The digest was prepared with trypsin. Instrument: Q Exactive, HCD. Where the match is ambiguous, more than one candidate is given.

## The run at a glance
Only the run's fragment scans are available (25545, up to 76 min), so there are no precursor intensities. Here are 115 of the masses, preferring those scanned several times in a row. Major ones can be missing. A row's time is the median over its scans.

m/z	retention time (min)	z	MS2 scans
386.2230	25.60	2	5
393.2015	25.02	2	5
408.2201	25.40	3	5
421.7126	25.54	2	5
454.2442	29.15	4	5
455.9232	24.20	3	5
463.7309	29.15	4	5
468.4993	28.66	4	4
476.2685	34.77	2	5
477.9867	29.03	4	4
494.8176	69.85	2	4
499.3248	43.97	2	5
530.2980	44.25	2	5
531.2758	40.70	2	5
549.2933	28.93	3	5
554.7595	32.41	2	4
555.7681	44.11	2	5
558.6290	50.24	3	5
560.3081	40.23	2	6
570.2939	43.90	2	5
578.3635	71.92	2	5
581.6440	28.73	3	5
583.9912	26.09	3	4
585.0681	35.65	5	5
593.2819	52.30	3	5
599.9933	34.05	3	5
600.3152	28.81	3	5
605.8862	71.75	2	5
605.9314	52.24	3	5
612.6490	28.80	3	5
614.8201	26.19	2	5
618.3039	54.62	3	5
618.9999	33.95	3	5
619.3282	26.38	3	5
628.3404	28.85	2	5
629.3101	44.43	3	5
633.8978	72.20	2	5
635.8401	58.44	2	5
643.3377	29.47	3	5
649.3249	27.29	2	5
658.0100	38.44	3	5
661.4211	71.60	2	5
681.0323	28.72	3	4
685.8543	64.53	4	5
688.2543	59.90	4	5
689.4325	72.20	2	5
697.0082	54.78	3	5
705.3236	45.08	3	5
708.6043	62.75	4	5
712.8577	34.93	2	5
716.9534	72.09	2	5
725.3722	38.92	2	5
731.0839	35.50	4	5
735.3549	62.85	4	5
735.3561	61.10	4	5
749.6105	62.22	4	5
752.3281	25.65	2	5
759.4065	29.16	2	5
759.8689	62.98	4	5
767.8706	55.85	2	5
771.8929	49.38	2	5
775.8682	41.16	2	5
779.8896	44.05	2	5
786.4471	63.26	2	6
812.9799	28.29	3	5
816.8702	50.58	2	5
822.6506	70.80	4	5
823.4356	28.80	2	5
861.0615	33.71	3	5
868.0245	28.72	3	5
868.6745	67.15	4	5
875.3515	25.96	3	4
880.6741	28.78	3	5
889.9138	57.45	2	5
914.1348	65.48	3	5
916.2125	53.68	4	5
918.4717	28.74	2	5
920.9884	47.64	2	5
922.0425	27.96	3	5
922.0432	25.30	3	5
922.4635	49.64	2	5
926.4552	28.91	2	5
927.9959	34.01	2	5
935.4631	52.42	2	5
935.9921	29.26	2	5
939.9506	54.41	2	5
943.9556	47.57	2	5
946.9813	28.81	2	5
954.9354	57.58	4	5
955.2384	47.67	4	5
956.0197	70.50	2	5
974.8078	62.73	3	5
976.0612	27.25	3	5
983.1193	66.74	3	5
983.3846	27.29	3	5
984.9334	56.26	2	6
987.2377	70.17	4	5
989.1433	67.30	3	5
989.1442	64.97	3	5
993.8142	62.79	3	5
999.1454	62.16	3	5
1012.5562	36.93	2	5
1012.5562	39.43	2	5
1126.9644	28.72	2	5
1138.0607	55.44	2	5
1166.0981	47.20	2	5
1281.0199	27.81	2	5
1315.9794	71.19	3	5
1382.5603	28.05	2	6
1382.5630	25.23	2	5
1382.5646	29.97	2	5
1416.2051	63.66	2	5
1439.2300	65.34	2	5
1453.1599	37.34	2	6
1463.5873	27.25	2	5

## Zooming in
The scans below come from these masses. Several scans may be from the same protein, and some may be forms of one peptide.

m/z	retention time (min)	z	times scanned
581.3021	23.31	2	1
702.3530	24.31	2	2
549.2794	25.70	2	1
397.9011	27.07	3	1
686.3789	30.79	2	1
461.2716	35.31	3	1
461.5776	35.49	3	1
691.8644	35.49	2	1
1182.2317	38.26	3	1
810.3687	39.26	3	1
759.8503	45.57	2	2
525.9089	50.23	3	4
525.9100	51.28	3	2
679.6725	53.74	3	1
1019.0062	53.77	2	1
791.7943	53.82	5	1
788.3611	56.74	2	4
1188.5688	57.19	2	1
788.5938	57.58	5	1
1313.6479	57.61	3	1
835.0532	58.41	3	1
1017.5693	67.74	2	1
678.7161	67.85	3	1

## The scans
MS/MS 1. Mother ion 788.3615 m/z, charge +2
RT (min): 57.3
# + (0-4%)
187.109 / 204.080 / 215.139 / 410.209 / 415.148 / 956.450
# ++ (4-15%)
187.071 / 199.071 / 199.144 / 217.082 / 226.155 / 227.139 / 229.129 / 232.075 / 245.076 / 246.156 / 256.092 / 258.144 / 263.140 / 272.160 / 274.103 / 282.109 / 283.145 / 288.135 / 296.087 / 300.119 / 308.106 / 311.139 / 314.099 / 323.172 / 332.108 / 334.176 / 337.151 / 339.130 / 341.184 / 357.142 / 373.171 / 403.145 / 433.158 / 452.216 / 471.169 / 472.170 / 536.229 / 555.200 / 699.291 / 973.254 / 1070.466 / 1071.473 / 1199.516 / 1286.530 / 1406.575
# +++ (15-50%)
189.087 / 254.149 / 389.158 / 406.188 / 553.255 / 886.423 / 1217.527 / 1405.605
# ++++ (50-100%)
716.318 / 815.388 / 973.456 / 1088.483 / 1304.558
Peak labels:
ion	m/z
y8+	973.456
y5+	716.318
y9+	1088.483
y6+	815.388
y11+	1304.558
y7+	886.423
y4+	553.255
y10+	1217.527
y3+	406.188
y12+	1405.605
y3-NH3+	389.158
int(TS)	189.087
b2-H2O+	254.149
int(DSA-H2O)	256.092
y4-NH3+	536.229
int(SED)	332.108
y2+	246.156
b2+	272.160
b3-H2O+	341.184
int(SE)	217.082
y5-NH3+	699.291
int(SED-H2O)	314.099
int(DSA)	274.103
int(FC(+57.02))	308.106
y10-H2O+	1199.516
int(TSED)	433.158
int(YFC(+57.02))	471.169
int(SAV)	258.144
y2-NH3+	229.129
int(SE-H2O)	199.071
int(ED)	245.076
int(YF-CO)	283.145
int(AVY)	334.176
int(C(+57.02)A)	232.075
int(DSAV)	373.171
int(VY)	263.140
y9-H2O+	1070.466
int(EDSA)	403.145
int(YF)	311.139
int(VYF)	410.209
int(C(+57.02)A-CO)	204.080
What it could be:
- (+57.02)-LTSEDSAVYFC(+57.02)AR (prob. 85%)

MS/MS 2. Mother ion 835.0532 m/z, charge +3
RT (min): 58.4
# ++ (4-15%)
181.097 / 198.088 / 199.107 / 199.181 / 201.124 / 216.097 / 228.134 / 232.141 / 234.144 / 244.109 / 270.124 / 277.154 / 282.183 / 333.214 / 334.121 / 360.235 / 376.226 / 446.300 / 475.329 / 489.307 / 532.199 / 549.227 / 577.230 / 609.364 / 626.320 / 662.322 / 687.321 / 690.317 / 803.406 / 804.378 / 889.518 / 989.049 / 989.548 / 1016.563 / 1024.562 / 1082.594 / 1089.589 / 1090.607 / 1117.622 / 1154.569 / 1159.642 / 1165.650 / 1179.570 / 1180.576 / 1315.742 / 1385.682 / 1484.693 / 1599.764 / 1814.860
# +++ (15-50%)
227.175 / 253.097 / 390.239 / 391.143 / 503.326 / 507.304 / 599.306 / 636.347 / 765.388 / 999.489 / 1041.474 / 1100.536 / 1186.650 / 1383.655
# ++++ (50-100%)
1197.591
Peak labels: no assignments
What it could be: not identified

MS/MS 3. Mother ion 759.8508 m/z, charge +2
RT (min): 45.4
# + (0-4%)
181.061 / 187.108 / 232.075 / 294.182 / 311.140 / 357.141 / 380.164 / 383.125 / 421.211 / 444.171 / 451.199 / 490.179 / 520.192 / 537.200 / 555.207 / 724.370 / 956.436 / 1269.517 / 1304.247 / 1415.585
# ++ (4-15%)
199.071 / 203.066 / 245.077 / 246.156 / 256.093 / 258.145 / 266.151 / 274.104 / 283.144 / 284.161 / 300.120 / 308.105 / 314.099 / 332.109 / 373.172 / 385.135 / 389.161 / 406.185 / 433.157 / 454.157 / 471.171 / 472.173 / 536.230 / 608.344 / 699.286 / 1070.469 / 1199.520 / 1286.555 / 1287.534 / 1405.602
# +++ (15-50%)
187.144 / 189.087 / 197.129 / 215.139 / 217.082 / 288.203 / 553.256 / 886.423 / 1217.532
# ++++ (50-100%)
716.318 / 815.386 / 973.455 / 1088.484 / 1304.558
Relative to scan 1, the neutral mass is about 57.02 Da lighter. Recurring here: that scan's y5+, y6+, y7+, y8+, y9+, y10+, y11+ and y12+. Shifted by that mass: that scan's b2+ to 215.139.
Peak labels:
ion	m/z
y5+	716.318
y8+	973.455
y6+	815.386
y11+	1304.558
y9+	1088.484
y7+	886.423
y4+	553.256
a2+	187.144
int(SE)	217.082
b2-H2O+	197.129
y10+	1217.532
int(TS)	189.087
b2+	215.139
y3+	406.185
b3-H2O+	284.161
y3-NH3+	389.161
int(SED)	332.109
y4-NH3+	536.230
y12+	1405.602
int(DSA-H2O)	256.093
y5-NH3+	699.286
y2+	246.156
int(SED-H2O)	314.099
int(YFC(+57.02))	471.171
int(DSA)	274.104
y10-H2O+	1199.520
int(SE-H2O)	199.071
int(ED)	245.077
int(FC(+57.02))	308.105
int(YF-CO)	283.144
int(TSED)	433.157
y11-H2O+	1286.555
y11-NH3+	1287.534
int(DSAV)	373.172
y9-H2O+	1070.469
int(DS)	203.066
int(SAV)	258.145
int(YF)	311.140
int(C(+57.02)A)	232.075
int(SAVY)	421.211
y8-NH3+	956.436
What it could be:
- LTSEDSAVYFC(+57.02)AR (prob. 99%)

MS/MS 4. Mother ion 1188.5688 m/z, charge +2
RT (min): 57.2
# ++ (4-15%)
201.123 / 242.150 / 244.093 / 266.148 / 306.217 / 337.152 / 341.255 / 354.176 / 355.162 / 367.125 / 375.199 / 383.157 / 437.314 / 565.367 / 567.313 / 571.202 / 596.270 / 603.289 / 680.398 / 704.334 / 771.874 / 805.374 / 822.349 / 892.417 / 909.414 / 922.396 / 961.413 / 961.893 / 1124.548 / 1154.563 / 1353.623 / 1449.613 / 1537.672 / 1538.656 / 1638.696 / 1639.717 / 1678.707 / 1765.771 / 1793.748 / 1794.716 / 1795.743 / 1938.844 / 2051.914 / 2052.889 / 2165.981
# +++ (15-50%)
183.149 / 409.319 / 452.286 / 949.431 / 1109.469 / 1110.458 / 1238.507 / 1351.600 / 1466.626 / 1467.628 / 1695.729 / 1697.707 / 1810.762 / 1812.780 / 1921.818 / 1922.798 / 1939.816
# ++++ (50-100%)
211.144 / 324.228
Peak labels:
ion	m/z
b2+	211.144
b3+	324.228
y16+	1695.729
a2+	183.149
y17+	1810.762
y12+	1351.600
y10+	1109.469
y11+	1238.507
int(PLIQ)	452.286
y18-NH3+	1921.818
y9+	949.431
a4+	409.319
y13+ 13C	1467.628
y13+	1466.626
y18+	1938.844
y17-NH3+	1793.748
b4+	437.314
y8+	892.417
y14+	1537.672
y6+	704.334
int(IQ)	242.150
b6+	680.398
y16-NH3+	1678.707
y7+	805.374
y15+	1638.696
y18-NH3++	961.413
b3-H2O+	306.217
b5+	565.367
y5+	603.289
y3+	375.199
int(PLIQN(+0.98))	567.313
y19+	2051.914
int(QN(+0.98))	244.093
y13-NH3+	1449.613
What it could be:
- IPLIQN(+0.98)GTADLEC(+57.02)GSTTNNAER selected as M+1 (prob. 90%)

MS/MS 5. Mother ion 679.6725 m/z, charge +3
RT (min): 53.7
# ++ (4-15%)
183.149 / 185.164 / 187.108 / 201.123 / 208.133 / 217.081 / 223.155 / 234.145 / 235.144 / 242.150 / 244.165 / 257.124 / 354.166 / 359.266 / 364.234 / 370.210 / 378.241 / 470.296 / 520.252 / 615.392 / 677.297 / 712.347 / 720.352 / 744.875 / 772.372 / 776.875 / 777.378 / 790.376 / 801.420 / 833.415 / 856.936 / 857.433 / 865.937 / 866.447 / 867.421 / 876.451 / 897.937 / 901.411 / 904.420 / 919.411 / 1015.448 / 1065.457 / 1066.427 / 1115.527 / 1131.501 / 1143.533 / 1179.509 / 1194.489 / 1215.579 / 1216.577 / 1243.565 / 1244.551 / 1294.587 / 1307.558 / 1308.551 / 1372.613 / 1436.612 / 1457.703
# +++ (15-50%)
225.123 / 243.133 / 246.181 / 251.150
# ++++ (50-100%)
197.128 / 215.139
Peak labels:
ion	m/z
a2+	215.139
b2-H2O+	225.123
b2+	243.133
y2+	246.181
b3-H2O+	354.166
y13-CH4SO++	744.875
y14-CH4SO++	801.420
y15-CH4SO++	865.937
y3+	359.266
y13++ 13C	777.378
int(GAQ)	257.124
y12++	712.347
y13++	776.875
y14++	833.415
int(GAQL)	370.210
b7-H2O+	867.421
b9-H2O+	1143.533
y4-NH3+	470.296
y15++	897.937
y4++	244.165
y8+	876.451
What it could be:
- EIELEDRFENM(+15.99)GAQLVK (prob. 99%)

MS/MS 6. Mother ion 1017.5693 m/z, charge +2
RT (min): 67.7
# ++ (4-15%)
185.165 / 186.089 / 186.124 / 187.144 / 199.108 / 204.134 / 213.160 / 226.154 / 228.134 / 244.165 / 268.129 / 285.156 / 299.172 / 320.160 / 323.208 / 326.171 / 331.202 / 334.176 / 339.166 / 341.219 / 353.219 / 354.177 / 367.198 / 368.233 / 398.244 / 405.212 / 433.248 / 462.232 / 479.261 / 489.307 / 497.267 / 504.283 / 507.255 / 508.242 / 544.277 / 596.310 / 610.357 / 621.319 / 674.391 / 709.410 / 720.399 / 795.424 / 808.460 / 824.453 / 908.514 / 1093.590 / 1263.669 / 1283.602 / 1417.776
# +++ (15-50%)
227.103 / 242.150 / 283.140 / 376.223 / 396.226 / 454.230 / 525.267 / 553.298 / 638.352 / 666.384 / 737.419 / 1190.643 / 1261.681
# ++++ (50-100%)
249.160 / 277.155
Peak labels:
ion	m/z
b2+	277.155
a2+	249.160
y11+	1190.643
int(PGQ)	283.140
b3+	376.223
int(PGQLE)	525.267
int(PGQLEL)	638.352
y4+	454.230
y12+	1261.681
int(PGQL)	396.226
int(LQ)	242.150
y6+	666.384
y5+	553.298
y2+	204.134
int(LV)	213.160
y14+	1417.776
int(LQG)	299.172
y3+	367.198
y7+	795.424
int(LV-CO)	185.165
int(QGV)	285.156
int(VLQ)	341.219
y8+	908.514
y10+	1093.590
int(GVA)	228.134
int(QG)	186.089
int(APGQ)	354.177
b6+	674.391
b4+	489.307
y2-H2O+	186.124
What it could be:
- YLVLQGVAPGQLELVSYGK (prob. 99%)

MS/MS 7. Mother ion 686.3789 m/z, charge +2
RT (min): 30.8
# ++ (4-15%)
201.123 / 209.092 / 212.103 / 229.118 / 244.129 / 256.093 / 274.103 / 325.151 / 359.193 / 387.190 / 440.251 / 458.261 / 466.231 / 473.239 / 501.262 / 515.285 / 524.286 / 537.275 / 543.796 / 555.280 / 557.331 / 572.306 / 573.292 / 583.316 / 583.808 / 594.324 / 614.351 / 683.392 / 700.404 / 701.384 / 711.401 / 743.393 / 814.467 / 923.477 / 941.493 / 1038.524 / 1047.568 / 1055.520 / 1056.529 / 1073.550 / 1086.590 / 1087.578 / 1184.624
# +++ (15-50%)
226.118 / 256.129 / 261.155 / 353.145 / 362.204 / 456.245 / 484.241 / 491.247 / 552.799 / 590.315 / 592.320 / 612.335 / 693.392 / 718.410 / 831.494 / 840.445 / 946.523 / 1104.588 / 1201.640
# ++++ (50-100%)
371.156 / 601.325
Peak labels:
ion	m/z
y11++	601.325
int(PGTD)	371.156
y6+	718.410
y10+	1104.588
y5+	590.315
y7+	831.494
y11-H2O++	592.320
y11+	1201.640
int(PGTDI)	484.241
y3+	362.204
y4+	491.247
int(PGTDIK)	612.335
int(PGT)	256.129
y8+	946.523
y10++	552.799
y2+	261.155
y9+	1047.568
y4-H2O+	473.239
y9-H2O++	515.285
y9++	524.286
int(GTD)	274.103
y6-NH3+	701.384
y2-NH3+	244.129
y5-H2O+	572.306
y7-NH3+	814.467
int(DI)	229.118
y5-NH3+	573.292
int(GTD-H2O)	256.093
int(DI-CO)	201.123
int(TDIK)	458.261
y10-H2O++	543.796
int(GTDI)	387.190
y11-NH3+	1184.624
y6-H2O+	700.404
What it could be:
- GIPGTDIKVETNK (prob. 99%)

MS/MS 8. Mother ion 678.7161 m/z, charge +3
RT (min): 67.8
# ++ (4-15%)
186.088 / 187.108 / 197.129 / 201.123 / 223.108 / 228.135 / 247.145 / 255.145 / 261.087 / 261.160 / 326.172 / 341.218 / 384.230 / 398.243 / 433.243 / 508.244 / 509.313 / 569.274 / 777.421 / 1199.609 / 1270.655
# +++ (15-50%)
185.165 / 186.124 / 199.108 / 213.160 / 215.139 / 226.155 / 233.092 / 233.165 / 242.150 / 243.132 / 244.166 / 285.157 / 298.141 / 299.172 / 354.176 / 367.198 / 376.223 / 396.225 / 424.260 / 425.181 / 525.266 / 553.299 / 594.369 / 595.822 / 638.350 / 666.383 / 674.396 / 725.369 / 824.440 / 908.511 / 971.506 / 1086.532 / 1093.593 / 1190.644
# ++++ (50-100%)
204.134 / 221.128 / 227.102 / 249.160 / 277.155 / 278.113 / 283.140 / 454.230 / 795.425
Same neutral mass as scan 6, in a different charge state and at about the same time. Recurring here: that scan's y3+, y4+, y5+, y6+, y7+, y8+, y10+ and y11+.
Peak labels:
ion	m/z
y4+	454.230
int(PGQ)	283.140
b2+	277.155
a2+	249.160
y7+	795.425
y2+	204.134
y6+	666.383
y5+	553.299
y3+	367.198
y8+	908.511
b3+	376.223
int(PGQLE)	525.266
int(LQG)	299.172
y10+	1093.593
y11+	1190.644
int(QGV)	285.157
y2-H2O+	186.124
int(PGQL)	396.225
int(PGQLEL)	638.350
int(APGQ)	354.176
y11++	595.822
y2-NH3+	187.108
int(VLQ)	341.218
y7-H2O+	777.421
int(VLQG)	398.243
int(GVA)	228.135
What it could be:
- YLVLQGVAPGQLELVSYGK (prob. 99%)

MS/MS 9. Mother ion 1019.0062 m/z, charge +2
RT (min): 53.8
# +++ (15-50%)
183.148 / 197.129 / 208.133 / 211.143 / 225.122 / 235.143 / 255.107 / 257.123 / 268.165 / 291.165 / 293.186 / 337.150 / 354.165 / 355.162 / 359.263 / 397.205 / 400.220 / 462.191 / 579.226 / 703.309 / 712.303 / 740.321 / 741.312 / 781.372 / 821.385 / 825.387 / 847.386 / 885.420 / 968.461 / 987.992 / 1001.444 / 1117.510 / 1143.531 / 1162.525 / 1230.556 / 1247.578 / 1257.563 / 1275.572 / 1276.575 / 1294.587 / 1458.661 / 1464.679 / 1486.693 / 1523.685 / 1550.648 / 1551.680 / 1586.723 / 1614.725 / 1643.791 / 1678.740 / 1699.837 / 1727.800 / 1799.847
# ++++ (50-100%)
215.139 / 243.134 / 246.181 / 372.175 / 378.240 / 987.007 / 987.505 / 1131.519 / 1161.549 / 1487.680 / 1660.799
Same neutral mass as scan 5, at another charge and at about the same time. The peaks in common include that scan's b2+, y2+ and y3+.
Peak labels:
ion	m/z
a2+	215.139
y9-H2O+	987.505
y2+	246.181
b9+	1161.549
b2+	243.134
b3+	372.175
b14-CH4SO+	1614.725
b3-H2O+	354.165
b10+ 13C	1276.575
b10+	1275.572
b2-H2O+	225.122
b9-H2O+	1143.531
a10+	1247.578
b13+	1550.648
b11-NH3++	703.309
b14+	1678.740
b12++	740.321
y3+	359.263
b7+	885.420
b10-H2O+	1257.563
int(GAQ)	257.123
What it could be:
- EIELEDRFENM(+15.99)GAQLVK (prob. 99%)

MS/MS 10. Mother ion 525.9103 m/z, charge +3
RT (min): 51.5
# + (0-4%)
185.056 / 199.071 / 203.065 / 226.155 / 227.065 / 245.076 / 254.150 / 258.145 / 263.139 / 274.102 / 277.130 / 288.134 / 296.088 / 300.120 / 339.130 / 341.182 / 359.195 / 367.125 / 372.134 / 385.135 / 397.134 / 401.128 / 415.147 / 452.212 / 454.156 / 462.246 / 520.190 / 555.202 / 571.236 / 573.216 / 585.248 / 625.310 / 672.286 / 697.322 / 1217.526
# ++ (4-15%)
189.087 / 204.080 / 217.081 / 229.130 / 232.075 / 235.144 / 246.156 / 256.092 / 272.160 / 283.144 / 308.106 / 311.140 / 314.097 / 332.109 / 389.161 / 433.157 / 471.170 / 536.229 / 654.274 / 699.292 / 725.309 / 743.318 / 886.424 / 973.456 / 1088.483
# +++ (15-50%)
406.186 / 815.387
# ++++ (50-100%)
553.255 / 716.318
The same neutral mass as scan 1, in a different charge state, but 6 min earlier. Shared peaks include scan 1's y3+, y4+, y5+, y6+, y7+, y8+, y9+ and y10+.
Peak labels:
ion	m/z
y5+	716.318
y4+	553.255
y3+	406.186
y6+	815.387
int(YF-CO)	283.144
y3-NH3+	389.161
int(TS)	189.087
y2+	246.156
y9+	1088.483
y8+	973.456
y4-NH3+	536.229
int(SE)	217.081
int(SED)	332.109
b7-H2O+	743.318
y5-NH3+	699.292
int(C(+57.02)A)	232.075
int(SED-H2O)	314.097
int(YFC(+57.02))	471.170
int(DSA-H2O)	256.092
int(YF)	311.140
y7+	886.424
int(VY-CO)	235.144
int(FC(+57.02))	308.106
b2+	272.160
int(C(+57.02)A-CO)	204.080
y2-NH3+	229.130
int(TSED)	433.157
int(DSA)	274.102
int(VY)	263.139
y10+	1217.526
int(SE-H2O)	199.071
b3-H2O+	341.182
b5-H2O+	585.248
b6-H2O+	672.286
int(ED-H2O)	227.065
y4++	277.130
b2-H2O+	254.150
int(DS-H2O)	185.056
int(ED)	245.076
int(SAV)	258.145
int(DS)	203.065
b3+	359.195
What it could be:
- (+57.02)-LTSEDSAVYFC(+57.02)AR (prob. 70%)

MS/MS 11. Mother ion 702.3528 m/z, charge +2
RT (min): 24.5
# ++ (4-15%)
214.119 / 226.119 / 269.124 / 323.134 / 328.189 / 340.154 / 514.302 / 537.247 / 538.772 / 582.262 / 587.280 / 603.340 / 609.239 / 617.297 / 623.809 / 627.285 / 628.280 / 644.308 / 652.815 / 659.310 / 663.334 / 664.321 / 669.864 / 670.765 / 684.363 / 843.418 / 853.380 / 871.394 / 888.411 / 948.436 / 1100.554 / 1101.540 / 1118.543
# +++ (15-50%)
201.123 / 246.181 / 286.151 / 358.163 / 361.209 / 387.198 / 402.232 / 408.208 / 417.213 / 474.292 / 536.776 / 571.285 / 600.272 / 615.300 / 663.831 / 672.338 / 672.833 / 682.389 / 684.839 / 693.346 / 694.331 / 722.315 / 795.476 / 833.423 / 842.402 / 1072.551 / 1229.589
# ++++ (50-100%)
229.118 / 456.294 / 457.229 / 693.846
Peak labels:
ion	m/z
prec-NH3++	693.846
prec-H2O++	693.346
a10+	1072.551
y6+	682.389
b11+	1229.589
y2-H2O+	286.151
b11++	615.300
y7+	795.476
b6+	722.315
b10+	1100.554
y11-NH3++	644.308
y11++	652.815
b2+	214.119
b5+	609.239
y9++	538.772
y10-NH3++	587.280
y4+	514.302
y8+	948.436
What it could be:
- VNNKDLPAPIER + a calcium ion in place of two protons (+37.947 Da) (site open) (prob. 90%)

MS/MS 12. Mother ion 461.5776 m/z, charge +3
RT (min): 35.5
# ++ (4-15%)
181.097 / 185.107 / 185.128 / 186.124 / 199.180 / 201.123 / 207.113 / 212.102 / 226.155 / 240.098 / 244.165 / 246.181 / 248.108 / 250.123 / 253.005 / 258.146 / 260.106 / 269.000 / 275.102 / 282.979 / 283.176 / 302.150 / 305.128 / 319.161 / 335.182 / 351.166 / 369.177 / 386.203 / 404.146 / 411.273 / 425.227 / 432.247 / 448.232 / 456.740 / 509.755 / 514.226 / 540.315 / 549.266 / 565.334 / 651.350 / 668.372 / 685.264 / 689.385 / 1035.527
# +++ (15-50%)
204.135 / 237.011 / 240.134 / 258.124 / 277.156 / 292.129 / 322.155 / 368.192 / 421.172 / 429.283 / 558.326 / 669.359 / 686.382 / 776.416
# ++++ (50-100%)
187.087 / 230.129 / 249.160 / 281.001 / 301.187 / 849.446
Peak labels:
ion	m/z
a2+	249.160
y3+	301.187
y7+	849.446
y6-NH3+	669.359
y2+	204.135
int(YQE)	421.172
y4+	429.283
y5+	558.326
y6+	686.382
b2+	277.156
int(QEK-H2O)	368.192
y3-H2O+	283.176
y6-H2O+	668.372
y4-H2O+	411.273
int(QEK)	386.203
y5-H2O+	540.315
y2-H2O+	186.124
int(YQEK)	549.266
y8-NH3++	509.755
y8+	1035.527
y7++	425.227
y6-NH3++	335.182
What it could be:
- YLAWYQEKPGK (prob. 99%)

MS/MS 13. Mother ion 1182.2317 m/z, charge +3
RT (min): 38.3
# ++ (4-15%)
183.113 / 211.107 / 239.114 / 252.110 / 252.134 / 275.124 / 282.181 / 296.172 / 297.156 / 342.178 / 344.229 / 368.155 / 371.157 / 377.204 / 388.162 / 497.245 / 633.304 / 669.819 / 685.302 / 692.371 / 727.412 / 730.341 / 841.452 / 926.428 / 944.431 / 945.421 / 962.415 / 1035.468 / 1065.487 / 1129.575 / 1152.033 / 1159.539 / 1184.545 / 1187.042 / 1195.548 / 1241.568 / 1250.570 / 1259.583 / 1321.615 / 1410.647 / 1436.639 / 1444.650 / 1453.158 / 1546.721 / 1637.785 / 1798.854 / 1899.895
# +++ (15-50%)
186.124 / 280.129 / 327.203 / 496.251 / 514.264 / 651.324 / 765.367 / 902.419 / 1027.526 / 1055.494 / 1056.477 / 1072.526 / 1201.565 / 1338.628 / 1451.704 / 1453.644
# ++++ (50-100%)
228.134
Peak labels:
ion	m/z
b2+	228.134
y4+	514.264
y11+	1338.628
y9+	1072.526
b3+	327.203
y7+	902.419
y5+	651.324
y4-H2O+	496.251
y10+	1201.565
y6+	765.367
y9-NH3+	1055.494
y12+	1451.704
b8+	1027.526
y3+	377.204
int(HH)	275.124
b7+	841.452
y4-NH3+	497.245
b2-NH3+	211.107
y11-NH3+	1321.615
y25++	1453.158
y10-NH3+	1184.545
y22-H2O++	1250.570
int(HN)	252.110
int(NVQ)	342.178
y20++	1159.539
y25-NH3++	1444.650
int(HTE)	368.155
y14+	1637.785
y22++	1259.583
int(SNW)	388.162
b16-H2O++	945.421
int(HT)	239.114
b6+	727.412
y18-NH3++	1065.487
y11++	669.819
y5-H2O+	633.304
What it could be:
- LNVQK(+57.02)SNWEAGNTFTC(+57.02)SVLHEGLHNHHTEK (prob. 75%)

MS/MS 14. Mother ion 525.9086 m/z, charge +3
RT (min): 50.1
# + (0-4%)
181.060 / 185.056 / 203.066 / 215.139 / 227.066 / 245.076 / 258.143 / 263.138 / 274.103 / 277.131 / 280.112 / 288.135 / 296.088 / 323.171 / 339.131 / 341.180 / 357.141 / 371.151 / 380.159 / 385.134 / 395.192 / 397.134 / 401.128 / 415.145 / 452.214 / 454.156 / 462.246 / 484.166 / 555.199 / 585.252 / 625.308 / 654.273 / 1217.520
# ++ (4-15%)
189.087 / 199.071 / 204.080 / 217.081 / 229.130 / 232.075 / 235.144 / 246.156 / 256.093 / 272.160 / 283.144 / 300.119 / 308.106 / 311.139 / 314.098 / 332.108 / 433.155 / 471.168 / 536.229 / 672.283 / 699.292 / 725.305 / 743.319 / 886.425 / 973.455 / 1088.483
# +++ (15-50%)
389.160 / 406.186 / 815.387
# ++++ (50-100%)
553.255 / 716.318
The same neutral mass as scan 1, at another charge, but 7 min earlier. Shared peaks include that scan's y3+, y4+, y5+, y6+, y7+, y8+, y9+ and y10+.
Peak labels:
ion	m/z
y5+	716.318
y4+	553.255
y3+	406.186
y6+	815.387
y3-NH3+	389.160
int(YF-CO)	283.144
y2+	246.156
int(SED)	332.108
int(TS)	189.087
y8+	973.455
y9+	1088.483
int(SE)	217.081
y7+	886.425
int(FC(+57.02))	308.106
b7-H2O+	743.319
y5-NH3+	699.292
y4-NH3+	536.229
int(C(+57.02)A)	232.075
int(SED-H2O)	314.098
int(YFC(+57.02))	471.168
int(C(+57.02)A-CO)	204.080
b2+	272.160
int(DSA-H2O)	256.093
int(TSED)	433.155
y2-NH3+	229.130
int(VY-CO)	235.144
b6-H2O+	672.283
int(YF)	311.139
int(SE-H2O)	199.071
int(DSA)	274.103
y10+	1217.520
int(ED-H2O)	227.066
int(ED)	245.076
b5-H2O+	585.252
b3-H2O+	341.180
int(DS-H2O)	185.056
int(DS)	203.066
int(VY)	263.138
int(FC(+57.02)-CO)	280.112
y4++	277.131
int(SAV)	258.143
What it could be:
- (+57.02)-LTSEDSAVYFC(+57.02)AR (prob. 65%)

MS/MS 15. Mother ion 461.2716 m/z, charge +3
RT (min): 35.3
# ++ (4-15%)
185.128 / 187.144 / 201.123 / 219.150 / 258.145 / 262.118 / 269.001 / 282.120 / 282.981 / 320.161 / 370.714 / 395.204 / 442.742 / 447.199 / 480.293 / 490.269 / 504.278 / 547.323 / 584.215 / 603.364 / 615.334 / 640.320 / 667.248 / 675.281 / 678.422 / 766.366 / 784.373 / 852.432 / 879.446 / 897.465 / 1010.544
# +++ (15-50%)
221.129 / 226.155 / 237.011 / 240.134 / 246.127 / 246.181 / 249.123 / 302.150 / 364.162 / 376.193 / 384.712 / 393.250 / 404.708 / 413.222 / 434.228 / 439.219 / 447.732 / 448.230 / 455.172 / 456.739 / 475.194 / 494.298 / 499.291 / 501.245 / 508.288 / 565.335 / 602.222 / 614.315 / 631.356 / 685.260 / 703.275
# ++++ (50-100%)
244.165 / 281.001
Peak labels:
ion	m/z
y2+	244.165
b9++	456.739
b9-H2O++	447.732
y2-H2O+	226.155
b8++	413.222
b7++	384.712
b5-NH3+	501.245
b3-NH3+	240.134
b6+	631.356
b8-NH3++	404.708
int(GSL)	258.145
b10-H2O++	504.278
int(LHGS)	395.204
a6+	603.364
int(HGS)	282.120
What it could be:
- KGAFNLHGSLLPK (prob. 90%)

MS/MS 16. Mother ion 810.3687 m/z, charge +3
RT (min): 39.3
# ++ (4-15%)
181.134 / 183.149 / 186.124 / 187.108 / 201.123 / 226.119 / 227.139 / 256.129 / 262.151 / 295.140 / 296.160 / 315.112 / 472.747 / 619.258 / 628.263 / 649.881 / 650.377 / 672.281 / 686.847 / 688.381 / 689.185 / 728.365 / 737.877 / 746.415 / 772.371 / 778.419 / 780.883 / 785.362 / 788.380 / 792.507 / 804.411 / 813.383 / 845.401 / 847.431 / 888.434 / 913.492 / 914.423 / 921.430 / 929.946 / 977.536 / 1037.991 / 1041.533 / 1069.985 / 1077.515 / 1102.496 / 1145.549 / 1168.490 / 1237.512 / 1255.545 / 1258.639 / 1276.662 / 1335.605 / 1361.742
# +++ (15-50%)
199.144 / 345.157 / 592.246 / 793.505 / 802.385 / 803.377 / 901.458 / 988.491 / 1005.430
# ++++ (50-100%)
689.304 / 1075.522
Peak labels:
ion	m/z
y6+	689.304
y10+	1075.522
y7+	802.385
y9+	988.491
y5+	592.246
y8+	901.458
y6++	345.157
b9+	1005.430
b11-H2O+	1237.512
b8+	845.401
y6-NH3+	672.281
b7+	788.380
b5-H2O++	262.151
b10+	1168.490
int(PGC(+57.02))	315.112
b11++	628.263
int(SV)	187.108
b11-H2O++	619.258
y7-NH3+	785.362
What it could be:
- KAVQNSC(+57.02)GC(+57.02)YSVSSVLPGC(+57.02)AER (prob. 90%)

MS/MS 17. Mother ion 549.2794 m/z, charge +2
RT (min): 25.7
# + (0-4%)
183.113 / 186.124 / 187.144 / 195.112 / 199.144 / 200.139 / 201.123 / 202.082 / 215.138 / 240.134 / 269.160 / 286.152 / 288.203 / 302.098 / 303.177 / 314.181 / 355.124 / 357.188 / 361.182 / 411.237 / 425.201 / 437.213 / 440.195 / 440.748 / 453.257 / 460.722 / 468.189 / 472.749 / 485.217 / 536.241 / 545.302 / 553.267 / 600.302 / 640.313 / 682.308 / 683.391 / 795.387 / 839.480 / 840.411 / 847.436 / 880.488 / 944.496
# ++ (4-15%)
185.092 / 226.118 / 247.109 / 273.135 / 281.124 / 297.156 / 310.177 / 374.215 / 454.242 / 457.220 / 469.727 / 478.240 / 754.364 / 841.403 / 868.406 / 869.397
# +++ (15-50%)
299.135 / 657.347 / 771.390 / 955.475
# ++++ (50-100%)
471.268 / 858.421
Peak labels:
ion	m/z
y5+	471.268
y8+	858.421
y7+	771.390
y6+	657.347
int(PSN)	299.135
y9+	955.475
int(PSN-H2O)	281.124
y5-NH3+	454.242
int(PS)	185.092
y4+	374.215
y9++	478.240
y8-NH3+	841.403
int(PAG)	226.118
y9-NH3++	469.727
int(PAGA)	297.156
y7-NH3+	754.364
y8-H2O+	840.411
int(PSNW)	485.217
y3-NH3+	286.152
y3+	303.177
y4-NH3+	357.188
int(SN)	202.082
b3+	240.134
What it could be:
- AAPSNWPAGAR (prob. 99%)

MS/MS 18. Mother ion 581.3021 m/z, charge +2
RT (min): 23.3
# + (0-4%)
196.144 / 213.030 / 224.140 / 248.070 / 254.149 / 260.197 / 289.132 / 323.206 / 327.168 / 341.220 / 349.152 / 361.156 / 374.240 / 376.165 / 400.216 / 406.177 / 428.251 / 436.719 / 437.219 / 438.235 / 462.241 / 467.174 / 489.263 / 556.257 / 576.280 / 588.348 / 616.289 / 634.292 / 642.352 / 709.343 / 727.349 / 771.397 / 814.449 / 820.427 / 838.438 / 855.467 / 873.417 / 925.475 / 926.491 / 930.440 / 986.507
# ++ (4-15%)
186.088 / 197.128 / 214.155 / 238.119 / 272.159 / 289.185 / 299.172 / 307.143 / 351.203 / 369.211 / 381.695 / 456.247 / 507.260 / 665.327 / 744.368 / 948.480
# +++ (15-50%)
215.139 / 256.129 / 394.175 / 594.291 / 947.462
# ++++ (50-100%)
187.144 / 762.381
Peak labels:
ion	m/z
a2+	187.144
y7+	762.381
y3+	394.175
b2+	215.139
y5+	594.291
y9+	947.462
int(PAS)	256.129
y2+	307.143
y4+	507.260
y6+	665.327
int(GQ)	186.088
int(PAS-H2O)	238.119
b3+	272.159
y7++	381.695
int(PASIS)	456.247
y7-H2O+	744.368
b2-H2O+	197.128
int(IGQ)	299.172
int(PASI)	369.211
int(SC(+57.02))	248.070
y8-NH3+	873.417
b3-H2O+	254.149
y9-NH3+	930.440
y5-H2O+	576.280
int(ISC(+57.02))	361.156
y5-NH3++	289.132
y3-H2O+	376.165
y8-H2O++	436.719
b4+	400.216
What it could be:
- TIGQPASISC(+57.02)K (prob. 99%)

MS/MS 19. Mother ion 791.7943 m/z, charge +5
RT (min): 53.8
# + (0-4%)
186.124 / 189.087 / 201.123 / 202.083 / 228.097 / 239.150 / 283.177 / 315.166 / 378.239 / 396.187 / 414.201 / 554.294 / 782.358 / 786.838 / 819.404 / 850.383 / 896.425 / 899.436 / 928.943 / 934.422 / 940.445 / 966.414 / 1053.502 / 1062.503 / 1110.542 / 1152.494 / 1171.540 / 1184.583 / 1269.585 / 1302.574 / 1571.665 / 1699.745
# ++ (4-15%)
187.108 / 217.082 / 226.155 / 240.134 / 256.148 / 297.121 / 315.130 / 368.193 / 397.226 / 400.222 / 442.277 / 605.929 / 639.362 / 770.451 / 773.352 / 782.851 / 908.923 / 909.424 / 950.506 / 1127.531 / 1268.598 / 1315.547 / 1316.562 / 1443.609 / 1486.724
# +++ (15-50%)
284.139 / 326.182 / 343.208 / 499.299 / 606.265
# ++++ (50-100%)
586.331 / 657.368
Peak labels:
ion	m/z
y6+	586.331
y7+	657.368
y5+	499.299
y3+	343.208
y3-NH3+	326.182
int(WYQQ)	606.265
int(PW)	284.139
int(PWI)	397.226
y7-H2O+	639.362
b4-H2O+	315.130
int(SV)	187.108
int(KP)	226.155
y4+	442.277
b11+	1315.547
y8+	770.451
b22++	1268.598
b12+	1443.609
int(SSPK)	400.222
b3-H2O+	228.097
int(SNL)	315.166
b10+	1152.494
b5-H2O+	414.201
b9+	966.414
int(PGSSPK)	554.294
b13+	1571.665
int(TS)	189.087
int(SN)	202.083
b14+	1699.745
b28+++	1062.503
int(KPG)	283.177
b14++	850.383
What it could be:
- ASSSVSYM(+15.99)HWYQQKPGSSPKPWIYATSNLASGVPAR (prob. 90%)

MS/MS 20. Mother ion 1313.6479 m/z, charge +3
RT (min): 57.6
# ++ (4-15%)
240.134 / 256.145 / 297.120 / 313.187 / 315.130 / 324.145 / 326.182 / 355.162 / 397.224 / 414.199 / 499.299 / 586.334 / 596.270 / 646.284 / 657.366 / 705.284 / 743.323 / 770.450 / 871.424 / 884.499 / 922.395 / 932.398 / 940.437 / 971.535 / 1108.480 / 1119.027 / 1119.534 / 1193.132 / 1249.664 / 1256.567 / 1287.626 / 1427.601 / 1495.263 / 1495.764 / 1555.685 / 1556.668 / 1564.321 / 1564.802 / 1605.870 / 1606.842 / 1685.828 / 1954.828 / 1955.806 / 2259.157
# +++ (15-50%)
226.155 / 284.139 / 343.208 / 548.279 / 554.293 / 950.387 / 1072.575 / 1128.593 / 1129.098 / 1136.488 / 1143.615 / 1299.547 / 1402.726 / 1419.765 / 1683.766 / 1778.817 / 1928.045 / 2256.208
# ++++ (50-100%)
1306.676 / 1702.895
Relative to scan 19, the neutral mass is about 16.01 Da lighter. Recurring here: that scan's y3+, y5+, y6+, y7+ and y8+. Moved by the same mass: that scan's b9+ to 950.387, b10+ to 1136.488, b11+ to 1299.547, b12+ to 1427.601, b13+ to 1555.685.
Peak labels:
ion	m/z
y16+	1702.895
y13+	1306.676
y12+	1143.615
int(KP)	226.155
y14+	1419.765
int(PGSSPK)	554.293
y11+	1072.575
y22++ 13C	1129.098
b9+	950.387
int(PW)	284.139
y3+	343.208
b10+	1136.488
y22+	2256.208
b14+	1683.766
y22++	1128.593
b11+	1299.547
y14-NH3+	1402.726
y18+	1928.045
y27++ 13C	1495.764
y3-NH3+	326.182
b13+	1555.685
y7+	657.366
y10+	971.535
b20++ 13C	1119.534
int(HW)	324.145
int(PWI)	397.224
y15+	1605.870
b4-H2O+	315.130
b12+	1427.601
y6+	586.334
y9+	884.499
y5+	499.299
y27++	1495.263
b20++	1119.027
b5-H2O+	414.199
y8+	770.450
b9-H2O+	932.398
int(PW-CO)	256.145
int(SPK)	313.187
What it could be:
- ASSSVSYMHWYQQKPGSSPKPWIYATSNLASGVPAR (prob. 99%)

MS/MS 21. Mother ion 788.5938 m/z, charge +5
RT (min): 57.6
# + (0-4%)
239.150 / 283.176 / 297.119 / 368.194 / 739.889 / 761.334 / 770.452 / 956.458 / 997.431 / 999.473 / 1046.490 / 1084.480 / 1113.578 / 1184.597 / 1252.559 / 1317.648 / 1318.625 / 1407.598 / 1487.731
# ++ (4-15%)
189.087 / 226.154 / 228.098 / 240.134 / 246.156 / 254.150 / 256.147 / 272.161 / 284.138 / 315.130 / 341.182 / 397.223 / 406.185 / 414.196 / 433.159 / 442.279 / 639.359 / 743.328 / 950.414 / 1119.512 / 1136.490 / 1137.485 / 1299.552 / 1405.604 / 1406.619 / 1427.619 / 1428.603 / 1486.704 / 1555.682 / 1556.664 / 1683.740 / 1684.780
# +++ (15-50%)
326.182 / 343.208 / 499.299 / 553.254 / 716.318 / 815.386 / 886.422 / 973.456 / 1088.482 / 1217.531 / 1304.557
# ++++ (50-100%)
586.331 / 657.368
The same neutral mass as scan 20, in a different charge state and at about the same time. Recurring here: that scan's b12+, b13+, b14+, y3+, y5+, y6+, y7+ and y8+.
Peak labels:
ion	m/z
y6+	586.331
y7+	657.368
y3+	343.208
y5+	499.299
y3-NH3+	326.182
int(PW)	284.138
b13+	1555.682
y7-H2O+	639.359
int(SGVP)	341.182
int(PW-CO)	256.147
int(KP)	226.154
int(TS)	189.087
y4+	442.279
b4-H2O+	315.130
int(PWI)	397.223
y2+	246.156
b10+ 13C	1137.485
int(GVP)	254.150
b9+	950.414
int(LAS)	272.161
b3-H2O+	228.098
b10+	1136.490
b11+	1299.552
b14+	1683.740
b12+	1427.619
b5-H2O+	414.196
b25+++	956.458
y8+	770.452
int(KPG)	283.176
What it could be:
- ASSSVSYMHWYQQKPGSSPKPWIYATSNLASGVPAR (prob. 90%)

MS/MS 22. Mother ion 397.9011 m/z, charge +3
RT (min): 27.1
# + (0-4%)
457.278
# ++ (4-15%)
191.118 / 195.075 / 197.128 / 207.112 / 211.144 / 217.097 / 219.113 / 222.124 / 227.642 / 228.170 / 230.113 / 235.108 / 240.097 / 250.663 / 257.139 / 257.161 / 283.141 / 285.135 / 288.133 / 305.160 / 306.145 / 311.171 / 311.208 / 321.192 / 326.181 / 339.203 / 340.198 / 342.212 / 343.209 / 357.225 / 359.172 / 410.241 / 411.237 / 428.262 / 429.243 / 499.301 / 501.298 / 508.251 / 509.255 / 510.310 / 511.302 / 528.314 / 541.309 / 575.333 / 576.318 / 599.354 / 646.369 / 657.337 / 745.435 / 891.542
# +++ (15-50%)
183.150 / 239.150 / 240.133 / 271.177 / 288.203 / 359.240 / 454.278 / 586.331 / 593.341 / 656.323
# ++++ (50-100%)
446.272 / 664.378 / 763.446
Peak labels:
ion	m/z
y4+	446.272
y6+	664.378
y7+	763.446
y5+	593.341
y3+	359.240
y2+	288.203
y2-NH3+	271.177
int(FS-CO)	207.112
b5+	528.314
y8+	891.542
b4+	429.243
b6+	599.354
int(TQ)	230.113
int(AFS-H2O)	288.133
y5-NH3+	576.318
int(AF-CO)	191.118
y6-H2O+	646.369
y9-H2O++	501.298
b3-H2O+	283.141
int(AF)	219.113
int(AFS)	306.145
y7-H2O+	745.435
y5-H2O+	575.333
int(QK)	257.161
y4-H2O+	428.262
int(FS)	235.108
y3-NH3+	342.212
int(FS-H2O)	217.097
b4-H2O+	411.237
int(KV)	228.170
int(TQKV)	457.278
What it could be:
- ATQKVAFSALR (prob. 99%)

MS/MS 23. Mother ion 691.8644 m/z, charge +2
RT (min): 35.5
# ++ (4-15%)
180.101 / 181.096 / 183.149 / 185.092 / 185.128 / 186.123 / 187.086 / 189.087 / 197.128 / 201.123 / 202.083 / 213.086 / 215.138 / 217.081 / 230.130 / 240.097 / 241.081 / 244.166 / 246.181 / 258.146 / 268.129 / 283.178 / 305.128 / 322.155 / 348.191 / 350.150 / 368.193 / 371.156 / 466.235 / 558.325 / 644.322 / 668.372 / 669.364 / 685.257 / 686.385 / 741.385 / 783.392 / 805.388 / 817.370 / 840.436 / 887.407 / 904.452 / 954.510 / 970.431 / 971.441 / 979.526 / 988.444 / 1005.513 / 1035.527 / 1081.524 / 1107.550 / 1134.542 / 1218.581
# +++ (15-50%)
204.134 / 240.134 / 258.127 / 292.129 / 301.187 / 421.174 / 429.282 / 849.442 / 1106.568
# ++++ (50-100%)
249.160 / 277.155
Same neutral mass as scan 12, in a different charge state and at about the same time. Recurring here: scan 12's b2+, y2+, y3+, y4+, y5+, y6+, y7+ and y8+.
Peak labels:
ion	m/z
a2+	249.160
b2+	277.155
y3+	301.187
y7+	849.442
int(EK-H2O)	240.134
int(YQ)	292.129
int(YQE)	421.174
y4+	429.282
y2+	204.134
y9+	1106.568
b3+	348.191
y8+	1035.527
int(WY)	350.150
y5+	558.325
y6+	686.385
int(WY-CO)	322.155
int(LA)	185.128
int(EK)	258.146
y6-H2O+	668.372
y3-H2O+	283.178
y2-H2O+	186.123
What it could be:
- YLAWYQEKPGK (prob. 99%)

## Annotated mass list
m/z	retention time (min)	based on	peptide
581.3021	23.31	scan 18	TIGQPASISC(+57.02)K
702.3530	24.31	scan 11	VNNKDLPAPIER with a calcium ion in place of two protons (+37.947 Da); the site is not settled
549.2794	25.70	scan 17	AAPSNWPAGAR
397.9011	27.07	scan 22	ATQKVAFSALR
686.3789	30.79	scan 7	GIPGTDIKVETNK
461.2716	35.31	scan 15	KGAFNLHGSLLPK
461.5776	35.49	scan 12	YLAWYQEKPGK
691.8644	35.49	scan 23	YLAWYQEKPGK
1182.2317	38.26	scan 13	LNVQK(+57.02)SNWEAGNTFTC(+57.02)SVLHEGLHNHHTEK (uncertain)
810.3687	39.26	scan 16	KAVQNSC(+57.02)GC(+57.02)YSVSSVLPGC(+57.02)AER
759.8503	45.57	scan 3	LTSEDSAVYFC(+57.02)AR
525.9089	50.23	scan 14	(+57.02)-LTSEDSAVYFC(+57.02)AR (uncertain)
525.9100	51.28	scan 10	(+57.02)-LTSEDSAVYFC(+57.02)AR (uncertain)
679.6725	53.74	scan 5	EIELEDRFENM(+15.99)GAQLVK
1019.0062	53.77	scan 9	EIELEDRFENM(+15.99)GAQLVK
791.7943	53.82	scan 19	ASSSVSYM(+15.99)HWYQQKPGSSPKPWIYATSNLASGVPAR
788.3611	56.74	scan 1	(+57.02)-LTSEDSAVYFC(+57.02)AR
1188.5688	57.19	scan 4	IPLIQN(+0.98)GTADLEC(+57.02)GSTTNNAER selected as M+1
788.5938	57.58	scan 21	ASSSVSYMHWYQQKPGSSPKPWIYATSNLASGVPAR
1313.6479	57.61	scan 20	ASSSVSYMHWYQQKPGSSPKPWIYATSNLASGVPAR
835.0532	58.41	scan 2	not assigned
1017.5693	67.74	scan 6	YLVLQGVAPGQLELVSYGK
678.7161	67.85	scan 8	YLVLQGVAPGQLELVSYGK